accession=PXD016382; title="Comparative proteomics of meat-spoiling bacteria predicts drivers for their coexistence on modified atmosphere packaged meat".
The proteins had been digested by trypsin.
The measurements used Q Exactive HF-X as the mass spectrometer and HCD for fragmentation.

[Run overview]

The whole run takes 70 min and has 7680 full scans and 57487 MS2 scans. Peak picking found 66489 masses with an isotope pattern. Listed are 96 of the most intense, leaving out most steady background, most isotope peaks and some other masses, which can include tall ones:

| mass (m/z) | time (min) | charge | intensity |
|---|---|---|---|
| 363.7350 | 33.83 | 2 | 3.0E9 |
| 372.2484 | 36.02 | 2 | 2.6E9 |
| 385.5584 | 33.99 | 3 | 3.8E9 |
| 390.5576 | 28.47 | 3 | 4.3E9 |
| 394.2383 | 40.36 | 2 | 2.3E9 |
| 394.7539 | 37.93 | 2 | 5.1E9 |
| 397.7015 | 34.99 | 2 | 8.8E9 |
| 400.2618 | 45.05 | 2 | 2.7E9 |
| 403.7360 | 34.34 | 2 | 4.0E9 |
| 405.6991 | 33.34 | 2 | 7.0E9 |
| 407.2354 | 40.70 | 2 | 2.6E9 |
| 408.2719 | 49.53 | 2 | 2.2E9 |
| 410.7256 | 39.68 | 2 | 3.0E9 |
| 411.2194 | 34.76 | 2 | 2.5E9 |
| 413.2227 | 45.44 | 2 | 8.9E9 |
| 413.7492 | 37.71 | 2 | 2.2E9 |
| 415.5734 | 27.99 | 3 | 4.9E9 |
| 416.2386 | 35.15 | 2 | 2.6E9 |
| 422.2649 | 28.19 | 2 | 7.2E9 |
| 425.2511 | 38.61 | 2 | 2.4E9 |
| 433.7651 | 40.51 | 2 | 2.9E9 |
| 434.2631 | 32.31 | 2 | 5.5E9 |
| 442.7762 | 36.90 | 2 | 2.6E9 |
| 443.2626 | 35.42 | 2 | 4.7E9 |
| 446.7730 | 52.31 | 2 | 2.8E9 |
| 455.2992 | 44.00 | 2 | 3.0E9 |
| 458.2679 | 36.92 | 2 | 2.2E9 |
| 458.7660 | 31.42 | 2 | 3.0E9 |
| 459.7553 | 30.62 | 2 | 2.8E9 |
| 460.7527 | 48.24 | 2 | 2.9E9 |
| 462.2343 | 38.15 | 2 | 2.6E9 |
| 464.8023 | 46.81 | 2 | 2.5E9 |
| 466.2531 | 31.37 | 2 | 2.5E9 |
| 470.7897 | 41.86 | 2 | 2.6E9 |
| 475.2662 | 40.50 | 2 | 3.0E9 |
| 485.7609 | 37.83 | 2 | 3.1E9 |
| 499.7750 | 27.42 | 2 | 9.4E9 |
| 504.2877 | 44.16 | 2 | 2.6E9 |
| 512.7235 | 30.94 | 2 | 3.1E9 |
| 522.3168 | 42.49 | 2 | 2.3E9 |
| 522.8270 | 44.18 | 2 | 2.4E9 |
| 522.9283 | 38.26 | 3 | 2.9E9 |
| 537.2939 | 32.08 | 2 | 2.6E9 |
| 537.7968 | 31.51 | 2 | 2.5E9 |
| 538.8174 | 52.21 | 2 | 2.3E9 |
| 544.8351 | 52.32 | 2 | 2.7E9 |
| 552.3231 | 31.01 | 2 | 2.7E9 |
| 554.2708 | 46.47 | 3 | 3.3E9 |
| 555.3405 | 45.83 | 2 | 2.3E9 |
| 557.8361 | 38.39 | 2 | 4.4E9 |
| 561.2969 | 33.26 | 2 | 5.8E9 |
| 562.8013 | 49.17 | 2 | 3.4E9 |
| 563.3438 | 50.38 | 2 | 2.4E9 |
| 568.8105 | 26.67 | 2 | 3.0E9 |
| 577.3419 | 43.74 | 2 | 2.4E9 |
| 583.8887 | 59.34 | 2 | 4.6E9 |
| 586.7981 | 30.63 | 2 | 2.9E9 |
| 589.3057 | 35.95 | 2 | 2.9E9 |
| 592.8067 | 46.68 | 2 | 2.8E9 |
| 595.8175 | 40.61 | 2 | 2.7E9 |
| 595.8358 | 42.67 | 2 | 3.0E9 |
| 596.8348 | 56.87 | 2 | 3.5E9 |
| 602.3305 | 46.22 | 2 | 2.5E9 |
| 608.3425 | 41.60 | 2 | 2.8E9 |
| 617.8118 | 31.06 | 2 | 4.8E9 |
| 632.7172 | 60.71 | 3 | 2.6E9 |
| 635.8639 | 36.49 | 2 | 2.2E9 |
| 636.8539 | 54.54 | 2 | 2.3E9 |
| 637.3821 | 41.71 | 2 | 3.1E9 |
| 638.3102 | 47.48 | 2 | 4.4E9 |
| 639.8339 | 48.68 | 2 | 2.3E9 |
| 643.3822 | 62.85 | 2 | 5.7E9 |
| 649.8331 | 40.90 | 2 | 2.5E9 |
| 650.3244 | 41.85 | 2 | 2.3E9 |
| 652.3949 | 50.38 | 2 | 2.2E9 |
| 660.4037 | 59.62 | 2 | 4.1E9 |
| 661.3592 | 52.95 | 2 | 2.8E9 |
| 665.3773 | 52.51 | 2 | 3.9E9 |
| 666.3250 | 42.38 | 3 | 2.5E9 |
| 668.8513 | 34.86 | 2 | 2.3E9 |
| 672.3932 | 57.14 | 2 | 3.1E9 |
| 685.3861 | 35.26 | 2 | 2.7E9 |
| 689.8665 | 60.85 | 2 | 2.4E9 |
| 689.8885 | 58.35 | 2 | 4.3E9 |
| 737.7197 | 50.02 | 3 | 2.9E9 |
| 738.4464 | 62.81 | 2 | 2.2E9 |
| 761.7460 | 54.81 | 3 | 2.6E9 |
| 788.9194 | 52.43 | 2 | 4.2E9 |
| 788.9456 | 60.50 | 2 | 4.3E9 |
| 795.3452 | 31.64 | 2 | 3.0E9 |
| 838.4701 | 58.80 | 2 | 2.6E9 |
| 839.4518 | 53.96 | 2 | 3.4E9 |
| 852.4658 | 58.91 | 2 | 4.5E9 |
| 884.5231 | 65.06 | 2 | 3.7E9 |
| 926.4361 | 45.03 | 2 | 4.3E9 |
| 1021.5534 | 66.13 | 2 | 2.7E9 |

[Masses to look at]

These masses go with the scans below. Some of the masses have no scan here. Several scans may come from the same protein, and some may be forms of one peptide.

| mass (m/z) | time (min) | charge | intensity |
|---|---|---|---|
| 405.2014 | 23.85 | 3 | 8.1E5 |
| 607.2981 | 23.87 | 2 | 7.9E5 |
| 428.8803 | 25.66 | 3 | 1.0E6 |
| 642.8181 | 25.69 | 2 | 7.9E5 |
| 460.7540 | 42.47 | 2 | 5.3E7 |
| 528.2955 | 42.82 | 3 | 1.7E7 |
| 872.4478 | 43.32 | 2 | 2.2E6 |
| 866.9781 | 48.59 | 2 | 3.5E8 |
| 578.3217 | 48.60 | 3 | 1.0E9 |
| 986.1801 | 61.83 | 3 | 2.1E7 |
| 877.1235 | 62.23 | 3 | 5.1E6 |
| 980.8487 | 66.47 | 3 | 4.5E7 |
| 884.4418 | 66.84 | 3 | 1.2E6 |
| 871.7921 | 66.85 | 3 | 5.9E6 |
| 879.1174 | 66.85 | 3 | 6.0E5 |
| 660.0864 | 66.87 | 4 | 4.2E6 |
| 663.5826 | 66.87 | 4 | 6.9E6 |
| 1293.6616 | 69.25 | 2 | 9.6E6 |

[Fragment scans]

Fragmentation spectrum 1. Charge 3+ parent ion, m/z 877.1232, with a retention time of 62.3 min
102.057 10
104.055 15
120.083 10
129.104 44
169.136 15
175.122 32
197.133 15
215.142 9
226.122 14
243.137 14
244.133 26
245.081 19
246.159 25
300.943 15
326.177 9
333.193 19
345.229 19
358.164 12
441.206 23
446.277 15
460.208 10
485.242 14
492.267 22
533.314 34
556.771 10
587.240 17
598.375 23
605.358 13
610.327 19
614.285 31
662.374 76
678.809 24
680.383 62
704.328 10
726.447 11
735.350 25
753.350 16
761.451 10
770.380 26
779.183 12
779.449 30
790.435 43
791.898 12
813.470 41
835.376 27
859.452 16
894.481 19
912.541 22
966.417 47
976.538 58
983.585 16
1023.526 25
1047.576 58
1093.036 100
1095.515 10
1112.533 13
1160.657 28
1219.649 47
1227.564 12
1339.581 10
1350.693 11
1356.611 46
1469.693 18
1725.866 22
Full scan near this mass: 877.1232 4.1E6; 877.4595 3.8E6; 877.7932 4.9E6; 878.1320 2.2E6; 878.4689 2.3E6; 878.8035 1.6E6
Matched peaks: 175.122 (y1), 246.159 (y2), 345.229 (y3), 492.267 (y4), 605.358 (y5), 662.374 (y6), 790.435 (y7), 976.538 (y9), 1047.576 (y10), 1160.657 (y11), 243.137 (b2), 485.242 (b4), 614.285 (b5), 770.380 (b7), 1112.533 (b10), 1227.564 (b11), 1356.611 (b12), 1469.693 (b13), 598.375 (y6-CH4SO), 813.470 (y8-CH4SO), 859.452 (y8-H2O), 912.541 (y9-CH4SO), 753.350 (b7-NH3), 1095.515 (b10-NH3), 1339.581 (b12-NH3), 215.142 (a2), 358.164 (internal-IDE), 102.057 (imm(E)), 104.055 (imm(M))
Peptide candidates:
* IENQEGVDNIDEILAVSQGLM(+15.99)VAR | high, 99%

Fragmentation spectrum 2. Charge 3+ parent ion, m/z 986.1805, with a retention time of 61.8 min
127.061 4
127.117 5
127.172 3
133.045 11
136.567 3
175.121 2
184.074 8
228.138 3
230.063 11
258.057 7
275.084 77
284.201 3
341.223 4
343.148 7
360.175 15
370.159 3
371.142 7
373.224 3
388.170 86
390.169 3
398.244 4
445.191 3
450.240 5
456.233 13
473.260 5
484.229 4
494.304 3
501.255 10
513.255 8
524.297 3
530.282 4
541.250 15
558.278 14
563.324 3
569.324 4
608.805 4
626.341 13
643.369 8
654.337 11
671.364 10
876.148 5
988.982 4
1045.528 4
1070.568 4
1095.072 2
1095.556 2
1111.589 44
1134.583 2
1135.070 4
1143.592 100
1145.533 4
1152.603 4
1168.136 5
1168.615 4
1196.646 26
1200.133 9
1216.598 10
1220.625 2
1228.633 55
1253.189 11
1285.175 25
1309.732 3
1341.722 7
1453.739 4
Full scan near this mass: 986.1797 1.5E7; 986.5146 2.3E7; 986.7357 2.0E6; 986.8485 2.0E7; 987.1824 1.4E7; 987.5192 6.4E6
Matched peaks: 175.121 (y1), 373.224 (y3), 1216.598 (y10), 608.805 (y10++), 988.982 (y17++), 1045.528 (y18++), 1143.592 (y20++), 1200.133 (y21++), 1228.633 (y22++), 1285.175 (y23++), 1341.722 (y24++), 275.084 (b2), 388.170 (b3), 501.255 (b4), 558.278 (b5), 671.364 (b6), 1152.603 (y10-CH4SO), 1111.589 (y20-CH4SO++), 1134.583 (y20-H2O++), 1135.070 (y20-NH3++), 1168.136 (y21-CH4SO++), 1196.646 (y22-CH4SO++), 1253.189 (y23-CH4SO++), 1309.732 (y24-CH4SO++), 258.057 (b2-NH3), 370.159 (b3-H2O), 371.142 (b3-NH3), 484.229 (b4-NH3), 541.250 (b5-NH3), 654.337 (b6-NH3), 133.045 (a1), 360.175 (a3), 473.260 (a4), 530.282 (a5), 643.369 (a6), 228.138 (internal-NL), 284.201 (internal-LLG), 341.223 (internal-NLL), 398.244 (internal-NLLG)
Peptide candidates:
* C(+57.02)NLLGLPVITATQMLDSM(+15.99)QNNPRPTR | fairly high, 90%

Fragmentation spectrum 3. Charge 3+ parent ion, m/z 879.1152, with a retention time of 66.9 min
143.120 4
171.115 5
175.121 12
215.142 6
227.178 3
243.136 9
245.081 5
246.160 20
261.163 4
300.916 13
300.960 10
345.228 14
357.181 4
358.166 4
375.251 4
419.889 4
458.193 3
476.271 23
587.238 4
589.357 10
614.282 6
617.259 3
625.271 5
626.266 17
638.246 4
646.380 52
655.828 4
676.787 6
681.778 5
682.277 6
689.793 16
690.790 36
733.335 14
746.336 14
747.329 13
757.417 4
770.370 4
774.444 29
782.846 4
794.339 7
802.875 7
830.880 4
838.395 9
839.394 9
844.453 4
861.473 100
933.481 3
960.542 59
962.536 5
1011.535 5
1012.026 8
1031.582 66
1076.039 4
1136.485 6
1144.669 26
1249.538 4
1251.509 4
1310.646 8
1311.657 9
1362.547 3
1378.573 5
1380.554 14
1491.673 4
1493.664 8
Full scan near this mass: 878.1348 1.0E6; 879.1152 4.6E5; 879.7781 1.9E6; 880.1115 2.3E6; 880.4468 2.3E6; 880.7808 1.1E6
Relative to scan 1, the neutral mass is about 5.98 Da heavier. Recurring here: scan 1's b2, b5, b7, y1, y2 and y3.
Matched peaks: 175.121 (y1), 246.160 (y2), 345.228 (y3), 476.271 (y4), 589.357 (y5), 646.380 (y6), 774.444 (y7), 861.473 (y8), 960.542 (y9), 1031.582 (y10), 1144.669 (y11), 933.481 (y17++), 1011.535 (y19++), 1076.039 (y20++), 243.136 (b2), 357.181 (b3), 614.282 (b5), 770.370 (b7), 1249.538 (b11), 1378.573 (b12), 1491.673 (b13), 757.417 (y7-NH3), 844.453 (y8-NH3), 215.142 (a2), 143.120 (internal-AV-CO), 171.115 (internal-AV), 227.178 (internal-IL), 245.081 (internal-DE), 358.166 (internal-IDE)
Peptide candidates:
* IENQEGVDNIDEILAVSQGLMVAR + a sodium ion in place of a proton (+21.982 Da) (site open) | fairly high, 90%

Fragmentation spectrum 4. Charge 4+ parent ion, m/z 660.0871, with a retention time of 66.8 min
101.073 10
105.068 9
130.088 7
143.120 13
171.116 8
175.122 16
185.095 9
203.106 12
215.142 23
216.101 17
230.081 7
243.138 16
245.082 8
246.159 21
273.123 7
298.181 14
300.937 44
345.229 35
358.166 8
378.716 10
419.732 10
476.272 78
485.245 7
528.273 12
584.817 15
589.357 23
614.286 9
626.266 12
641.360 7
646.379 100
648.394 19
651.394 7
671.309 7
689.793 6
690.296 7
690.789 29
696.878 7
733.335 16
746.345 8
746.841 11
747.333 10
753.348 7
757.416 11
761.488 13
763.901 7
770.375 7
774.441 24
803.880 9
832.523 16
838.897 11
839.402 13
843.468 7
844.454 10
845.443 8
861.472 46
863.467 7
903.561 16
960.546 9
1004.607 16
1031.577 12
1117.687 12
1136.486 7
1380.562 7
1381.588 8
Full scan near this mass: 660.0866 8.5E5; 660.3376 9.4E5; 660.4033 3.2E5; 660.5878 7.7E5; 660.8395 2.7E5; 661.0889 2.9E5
Relative to scan 3, the neutral mass is about 2.00 Da heavier. The peaks in common include scan 3's y3, y4, y5, y6, y7, y8, y9 and y10. Shifted by that mass: scan 3's b12 to 1380.562.
Matched peaks: 175.122 (y1), 246.159 (y2), 345.229 (y3), 476.272 (y4), 589.357 (y5), 646.379 (y6), 774.441 (y7), 861.472 (y8), 960.546 (y9), 1031.577 (y10), 243.138 (b2), 485.245 (b4), 614.286 (b5), 671.309 (b6), 770.375 (b7), 1136.486 (b10), 1380.562 (b12), 757.416 (y7-NH3), 843.468 (y8-H2O), 844.454 (y8-NH3), 753.348 (b7-NH3), 215.142 (a2), 143.120 (internal-AV-CO), 171.116 (internal-AV), 216.101 (internal-SQ), 245.082 (internal-DE), 273.123 (internal-SQG), 358.166 (internal-IDE), 101.073 (imm(Q))
Peptide candidates:
* IENQEGVDNIDEILAVSQGLMVAR with an aluminium ion in place of three protons (+23.958 Da) (unlocalised) | fairly high, 90%

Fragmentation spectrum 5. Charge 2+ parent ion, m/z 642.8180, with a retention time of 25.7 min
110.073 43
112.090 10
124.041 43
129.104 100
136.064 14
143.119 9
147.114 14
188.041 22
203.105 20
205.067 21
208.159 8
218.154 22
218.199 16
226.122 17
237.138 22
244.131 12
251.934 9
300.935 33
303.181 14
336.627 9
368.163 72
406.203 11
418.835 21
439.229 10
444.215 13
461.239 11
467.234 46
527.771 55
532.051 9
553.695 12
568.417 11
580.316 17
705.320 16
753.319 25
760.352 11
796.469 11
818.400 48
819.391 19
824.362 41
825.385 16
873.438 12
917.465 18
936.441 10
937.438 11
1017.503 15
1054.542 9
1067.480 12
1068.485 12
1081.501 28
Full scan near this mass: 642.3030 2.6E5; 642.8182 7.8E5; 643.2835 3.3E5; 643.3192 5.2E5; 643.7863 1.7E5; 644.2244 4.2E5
Matched peaks: 218.154 (y2), 461.239 (y4), 705.320 (y6), 818.400 (y7), 917.465 (y8), 1054.542 (y9), 527.771 (y9++), 368.163 (b3), 467.234 (b4), 580.316 (b5), 1067.480 (b9), 444.215 (y4-NH3), 203.105 (a2), 110.073 (imm(H)), 1068.485 (b9 13C)
Peptide candidates:
* TEHVIEDQDKA | high, 99%

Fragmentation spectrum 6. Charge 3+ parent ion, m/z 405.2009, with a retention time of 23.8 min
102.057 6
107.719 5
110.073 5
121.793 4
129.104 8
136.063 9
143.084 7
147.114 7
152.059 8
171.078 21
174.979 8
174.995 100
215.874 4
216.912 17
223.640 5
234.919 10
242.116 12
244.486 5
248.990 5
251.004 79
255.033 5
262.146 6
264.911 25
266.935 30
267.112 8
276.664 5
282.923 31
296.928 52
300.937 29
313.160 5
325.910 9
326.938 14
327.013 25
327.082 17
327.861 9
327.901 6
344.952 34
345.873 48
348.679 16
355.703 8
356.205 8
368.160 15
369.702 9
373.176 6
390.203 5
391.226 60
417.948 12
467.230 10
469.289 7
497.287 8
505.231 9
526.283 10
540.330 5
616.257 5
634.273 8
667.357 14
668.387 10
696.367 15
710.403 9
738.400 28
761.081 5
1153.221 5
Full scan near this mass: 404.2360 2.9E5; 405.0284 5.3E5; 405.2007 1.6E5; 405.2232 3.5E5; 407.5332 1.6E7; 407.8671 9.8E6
Compared with scan 5, this peptide measures about 71.04 Da lighter. The peaks in common include scan 5's b3 and b4. Moved by the same mass: scan 5's y2 to 147.114 (y1 here), y4 to 390.203 (y3 here), y6 to 634.273 (y5 here).
Matched peaks: 147.114 (y1), 262.146 (y2), 390.203 (y3), 505.231 (y4), 634.273 (y5), 368.160 (b3), 467.230 (b4), 129.104 (y1-H2O), 373.176 (y3-NH3), 616.257 (y5-H2O), 102.057 (imm(E)), 110.073 (imm(H))
Peptide candidates:
* TEHVIEDQDK | fairly high, 90%

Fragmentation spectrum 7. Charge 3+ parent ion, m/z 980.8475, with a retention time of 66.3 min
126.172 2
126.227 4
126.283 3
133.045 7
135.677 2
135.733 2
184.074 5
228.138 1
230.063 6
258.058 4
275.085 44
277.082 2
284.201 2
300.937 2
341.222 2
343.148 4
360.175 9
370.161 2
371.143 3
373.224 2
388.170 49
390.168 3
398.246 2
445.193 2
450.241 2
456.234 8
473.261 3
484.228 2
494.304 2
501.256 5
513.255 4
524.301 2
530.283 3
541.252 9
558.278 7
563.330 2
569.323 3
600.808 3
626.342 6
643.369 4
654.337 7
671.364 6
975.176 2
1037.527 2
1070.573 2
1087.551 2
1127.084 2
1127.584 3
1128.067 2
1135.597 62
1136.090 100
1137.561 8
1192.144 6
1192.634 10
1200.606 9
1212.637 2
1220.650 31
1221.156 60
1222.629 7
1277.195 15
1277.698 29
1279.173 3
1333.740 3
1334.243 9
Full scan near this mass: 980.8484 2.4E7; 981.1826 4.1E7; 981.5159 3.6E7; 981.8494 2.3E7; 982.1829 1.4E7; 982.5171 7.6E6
Relative to scan 2, this peptide measures about 16.00 Da lighter. Shared peaks include that scan's b2, b3, b4, b5, b6 and y3. Moved by the same mass, divided by the ion's charge: that scan's y10 to 1200.606, y10++ to 600.808, y18++ to 1037.527, y20++ to 1135.597, y22++ to 1220.650.
Matched peaks: 373.224 (y3), 1200.606 (y10), 600.808 (y10++), 1037.527 (y18++), 1135.597 (y20++), 1220.650 (y22++), 1277.195 (y23++), 275.085 (b2), 388.170 (b3), 501.256 (b4), 558.278 (b5), 671.364 (b6), 1127.084 (y20-NH3++), 258.058 (b2-NH3), 370.161 (b3-H2O), 371.143 (b3-NH3), 484.228 (b4-NH3), 541.252 (b5-NH3), 654.337 (b6-NH3), 133.045 (a1), 360.175 (a3), 473.261 (a4), 530.283 (a5), 643.369 (a6), 975.176 (precursor-NH3+++), 284.201 (internal-LLG), 341.222 (internal-NLL), 398.246 (internal-NLLG), 1127.584 (y20-NH3++ 13C), 1136.090 (y20++ 13C), 1221.156 (y22++ 13C), 1277.698 (y23++ 13C)
Peptide candidates:
* C(+57.02)NLLGLPVITATQMLDSMQNNPRPTR | fairly high, 90%

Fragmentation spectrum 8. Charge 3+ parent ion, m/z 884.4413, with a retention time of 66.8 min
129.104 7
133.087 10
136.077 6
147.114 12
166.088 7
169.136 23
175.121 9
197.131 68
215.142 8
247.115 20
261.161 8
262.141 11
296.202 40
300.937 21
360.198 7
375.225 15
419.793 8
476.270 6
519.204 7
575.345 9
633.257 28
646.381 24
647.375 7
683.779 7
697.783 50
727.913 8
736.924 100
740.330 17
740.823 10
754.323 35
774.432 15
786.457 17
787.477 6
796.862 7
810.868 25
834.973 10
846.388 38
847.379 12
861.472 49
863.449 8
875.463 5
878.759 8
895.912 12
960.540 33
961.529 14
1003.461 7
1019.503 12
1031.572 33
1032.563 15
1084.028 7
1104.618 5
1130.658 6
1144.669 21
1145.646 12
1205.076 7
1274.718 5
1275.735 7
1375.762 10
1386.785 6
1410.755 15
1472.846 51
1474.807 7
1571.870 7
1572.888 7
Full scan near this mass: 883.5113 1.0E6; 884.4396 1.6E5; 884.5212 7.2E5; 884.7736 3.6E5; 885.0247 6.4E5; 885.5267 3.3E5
Relative to scan 4, this peptide measures about 13.98 Da heavier. Shared peaks include scan 4's y1, y4, y6, y7, y8, y9 and y10.
Matched peaks: 175.121 (y1), 476.270 (y4), 646.381 (y6), 774.432 (y7), 861.472 (y8), 960.540 (y9), 1031.572 (y10), 1144.669 (y11), 1386.785 (y13), 1019.503 (y19++), 1084.028 (y20++), 1205.076 (y22++), 215.142 (a2), 878.759 (precursor-NH3+++)
Peptide candidates:
* IENQEGVDNIDEILAVSQGLMVAR with a calcium ion in place of two protons (+37.947 Da) (unlocalised) | fairly high, 90%

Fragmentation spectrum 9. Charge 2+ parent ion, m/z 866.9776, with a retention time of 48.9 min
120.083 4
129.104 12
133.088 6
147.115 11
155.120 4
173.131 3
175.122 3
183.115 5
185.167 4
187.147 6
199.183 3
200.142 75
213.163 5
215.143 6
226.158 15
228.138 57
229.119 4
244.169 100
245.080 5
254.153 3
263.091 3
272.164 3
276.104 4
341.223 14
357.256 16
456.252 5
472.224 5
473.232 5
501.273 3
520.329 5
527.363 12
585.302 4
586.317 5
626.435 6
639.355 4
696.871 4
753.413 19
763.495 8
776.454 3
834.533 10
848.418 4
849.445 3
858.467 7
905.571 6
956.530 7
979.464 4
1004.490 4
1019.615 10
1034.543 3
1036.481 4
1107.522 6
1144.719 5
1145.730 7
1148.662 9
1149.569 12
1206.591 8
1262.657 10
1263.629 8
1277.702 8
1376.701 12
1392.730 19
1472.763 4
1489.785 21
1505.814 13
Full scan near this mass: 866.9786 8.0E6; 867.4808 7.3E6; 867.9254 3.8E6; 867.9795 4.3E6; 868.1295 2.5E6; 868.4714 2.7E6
Matched peaks: 147.115 (y1), 244.169 (y2), 357.256 (y3), 527.363 (y5), 626.435 (y6), 763.495 (y7), 834.533 (y8), 905.571 (y9), 1019.615 (y10), 1148.662 (y11), 1277.702 (y12), 639.355 (y12++), 1392.730 (y13), 696.871 (y13++), 1505.814 (y14), 753.413 (y14++), 228.138 (b2), 341.223 (b3), 456.252 (b4), 585.302 (b5), 1107.522 (b10), 1206.591 (b11), 1376.701 (b13), 1489.785 (b14), 129.104 (y1-H2O), 226.158 (y2-H2O), 1472.763 (b14-NH3), 200.142 (a2), 858.467 (precursor-NH3++), 245.080 (internal-DE)
Peptide candidates:
* NILDEENAAHVGIIPK | high, 99%

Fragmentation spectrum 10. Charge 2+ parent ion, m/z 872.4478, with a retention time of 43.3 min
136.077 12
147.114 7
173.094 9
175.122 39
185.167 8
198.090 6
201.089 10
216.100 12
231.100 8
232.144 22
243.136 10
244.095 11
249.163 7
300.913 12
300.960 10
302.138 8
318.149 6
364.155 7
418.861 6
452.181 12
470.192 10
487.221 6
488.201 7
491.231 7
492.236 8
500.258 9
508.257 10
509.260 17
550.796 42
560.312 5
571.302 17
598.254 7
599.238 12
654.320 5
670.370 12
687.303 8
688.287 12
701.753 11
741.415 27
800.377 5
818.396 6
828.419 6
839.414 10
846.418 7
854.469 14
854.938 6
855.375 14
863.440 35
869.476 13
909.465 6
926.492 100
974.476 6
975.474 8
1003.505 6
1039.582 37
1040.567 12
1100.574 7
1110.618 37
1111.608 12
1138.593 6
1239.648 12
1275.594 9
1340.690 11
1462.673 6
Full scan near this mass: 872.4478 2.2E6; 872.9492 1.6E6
Matched peaks: 175.122 (y1), 500.258 (y4), 571.302 (y5), 670.370 (y6), 741.415 (y7), 869.476 (y8), 926.492 (y9), 1039.582 (y10), 1110.618 (y11), 1239.648 (y12), 1340.690 (y13), 216.100 (b2), 818.396 (b8), 909.465 (y9-NH3), 198.090 (b2-H2O), 487.221 (b5-H2O), 488.201 (b5-NH3), 687.303 (b7-H2O), 688.287 (b7-NH3), 800.377 (b8-H2O), 863.440 (precursor-H2O++), 173.094 (internal-TA), 201.089 (internal-EA), 231.100 (internal-TE), 302.138 (internal-TEA)
Peptide candidates:
* QSSTTEAIGQAVAH(+15.99)TAR | medium, 70%

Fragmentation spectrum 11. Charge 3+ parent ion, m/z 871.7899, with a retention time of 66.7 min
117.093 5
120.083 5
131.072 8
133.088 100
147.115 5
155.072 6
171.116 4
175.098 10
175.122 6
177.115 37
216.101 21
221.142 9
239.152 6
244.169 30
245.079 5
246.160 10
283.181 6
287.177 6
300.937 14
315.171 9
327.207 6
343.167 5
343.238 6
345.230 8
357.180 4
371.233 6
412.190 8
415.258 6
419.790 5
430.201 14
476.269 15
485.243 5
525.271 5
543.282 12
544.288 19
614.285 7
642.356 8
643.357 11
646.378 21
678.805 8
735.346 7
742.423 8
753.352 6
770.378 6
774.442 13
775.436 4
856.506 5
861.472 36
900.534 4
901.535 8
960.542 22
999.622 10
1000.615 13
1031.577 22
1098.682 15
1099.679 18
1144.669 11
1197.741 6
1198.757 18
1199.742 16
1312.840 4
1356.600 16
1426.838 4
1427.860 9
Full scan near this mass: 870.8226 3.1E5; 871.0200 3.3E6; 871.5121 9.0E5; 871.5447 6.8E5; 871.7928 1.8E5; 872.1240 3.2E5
Against scan 1, the neutral mass is about 16.00 Da lighter. Shared peaks include that scan's b4, b5, b7, b12, y1, y2 and y3. Shifted by that mass: scan 1's y4 to 476.269, y6 to 646.378, y7 to 774.442, y9 to 960.542, y10 to 1031.577.
Matched peaks: 175.122 (y1), 246.160 (y2), 345.230 (y3), 476.269 (y4), 646.378 (y6), 774.442 (y7), 861.472 (y8), 960.542 (y9), 1031.577 (y10), 1144.669 (y11), 357.180 (b3), 485.243 (b4), 614.285 (b5), 770.378 (b7), 1356.600 (b12), 742.423 (y14-H2O++), 753.352 (b7-NH3), 315.171 (internal-VSQ), 343.167 (internal-DNI), 371.233 (internal-LAVS)
Peptide candidates:
* IENQEGVDNIDEILAVSQGLMVAR | high, 99%

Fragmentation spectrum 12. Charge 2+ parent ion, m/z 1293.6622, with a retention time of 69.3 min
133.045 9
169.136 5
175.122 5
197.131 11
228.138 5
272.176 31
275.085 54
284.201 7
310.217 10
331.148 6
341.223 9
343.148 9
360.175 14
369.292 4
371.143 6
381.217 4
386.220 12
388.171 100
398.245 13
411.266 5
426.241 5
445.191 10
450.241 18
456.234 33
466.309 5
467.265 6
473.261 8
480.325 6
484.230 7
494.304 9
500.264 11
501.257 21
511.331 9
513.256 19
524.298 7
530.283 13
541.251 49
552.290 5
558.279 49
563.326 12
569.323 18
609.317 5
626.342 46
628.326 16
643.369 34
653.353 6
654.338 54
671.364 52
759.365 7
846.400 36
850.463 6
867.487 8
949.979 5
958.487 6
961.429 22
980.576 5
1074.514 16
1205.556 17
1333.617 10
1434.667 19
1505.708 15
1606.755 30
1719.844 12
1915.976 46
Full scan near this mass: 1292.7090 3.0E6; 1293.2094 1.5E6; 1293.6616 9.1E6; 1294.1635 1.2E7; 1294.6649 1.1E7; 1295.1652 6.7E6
Against scan 7, this peptide measures about 354.21 Da lighter. Recurring here: scan 7's b2, b3, b4, b5 and b6. Shifted by that mass, divided by the ion's charge: scan 7's y10 to 846.400 (y7 here), y20++ to 958.487 (y17++ here).
Matched peaks: 175.122 (y1), 272.176 (y2), 386.220 (y3), 500.264 (y4), 628.326 (y5), 759.365 (y6), 846.400 (y7), 961.429 (y8), 1074.514 (y9), 1205.556 (y10), 1333.617 (y11), 1434.667 (y12), 1505.708 (y13), 1606.755 (y14), 1719.844 (y15), 1915.976 (y17), 958.487 (y17++), 275.085 (b2), 388.171 (b3), 501.257 (b4), 558.279 (b5), 671.364 (b6), 867.487 (b8), 980.576 (b9), 949.979 (y17-NH3++), 371.143 (b3-NH3), 484.230 (b4-NH3), 541.251 (b5-NH3), 653.353 (b6-H2O), 654.338 (b6-NH3), 850.463 (b8-NH3), 133.045 (a1), 360.175 (a3), 473.261 (a4), 530.283 (a5), 643.369 (a6), 169.136 (internal-PV-CO), 197.131 (internal-PV), 228.138 (internal-NL), 284.201 (internal-LLG), 310.217 (internal-LPV), 341.223 (internal-NLL), 398.245 (internal-NLLG), 411.266 (internal-PVIT)
Peptide candidates:
* C(+57.02)NLLGLPVITATQMLDSMQNNPR | high, 99%

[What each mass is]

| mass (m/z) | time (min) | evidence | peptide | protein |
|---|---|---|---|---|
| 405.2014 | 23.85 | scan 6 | TEHVIEDQDK | pyk |
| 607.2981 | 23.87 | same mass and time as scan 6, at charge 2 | TEHVIEDQDK | pyk |
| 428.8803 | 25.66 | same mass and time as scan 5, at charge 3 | TEHVIEDQDKA | pyk |
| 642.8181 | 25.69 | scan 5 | TEHVIEDQDKA | pyk |
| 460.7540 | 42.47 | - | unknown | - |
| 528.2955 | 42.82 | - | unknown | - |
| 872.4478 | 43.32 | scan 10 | QSSTTEAIGQAVAH(+15.99)TAR (uncertain) | pyk, if the peptide is right |
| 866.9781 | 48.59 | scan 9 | NILDEENAAHVGIIPK | pyk |
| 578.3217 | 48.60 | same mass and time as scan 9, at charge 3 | NILDEENAAHVGIIPK | pyk |
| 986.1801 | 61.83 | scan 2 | C(+57.02)NLLGLPVITATQMLDSM(+15.99)QNNPRPTR | pyk |
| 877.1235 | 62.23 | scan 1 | IENQEGVDNIDEILAVSQGLM(+15.99)VAR | pyk |
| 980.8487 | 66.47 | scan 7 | C(+57.02)NLLGLPVITATQMLDSMQNNPRPTR | pyk |
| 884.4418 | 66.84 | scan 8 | IENQEGVDNIDEILAVSQGLMVAR with a calcium ion in place of two protons (+37.947 Da) (unlocalised) | pyk |
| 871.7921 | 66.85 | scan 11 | IENQEGVDNIDEILAVSQGLMVAR | pyk |
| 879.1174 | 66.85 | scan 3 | IENQEGVDNIDEILAVSQGLMVAR and a sodium ion in place of a proton (+21.982 Da), position not fixed by the fragments | pyk |
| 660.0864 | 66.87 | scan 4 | IENQEGVDNIDEILAVSQGLMVAR + an aluminium ion in place of three protons (+23.958 Da) (site open) | pyk |
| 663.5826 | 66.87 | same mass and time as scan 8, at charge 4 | IENQEGVDNIDEILAVSQGLMVAR, carrying a calcium ion in place of two protons (+37.947 Da) at an undetermined site | pyk |
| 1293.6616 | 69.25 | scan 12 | C(+57.02)NLLGLPVITATQMLDSMQNNPR | pyk |

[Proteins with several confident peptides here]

- Scans 1, 2, 3, 4, 5, 6, 7, 8, 9, 11 and 12: 6 peptides of Pyruvate kinase (pyk, A0A1D2LXA8). These scans cover residues 206-245, 268-293 and 336-346 of its 474 residues. Scan 10 may belong here too.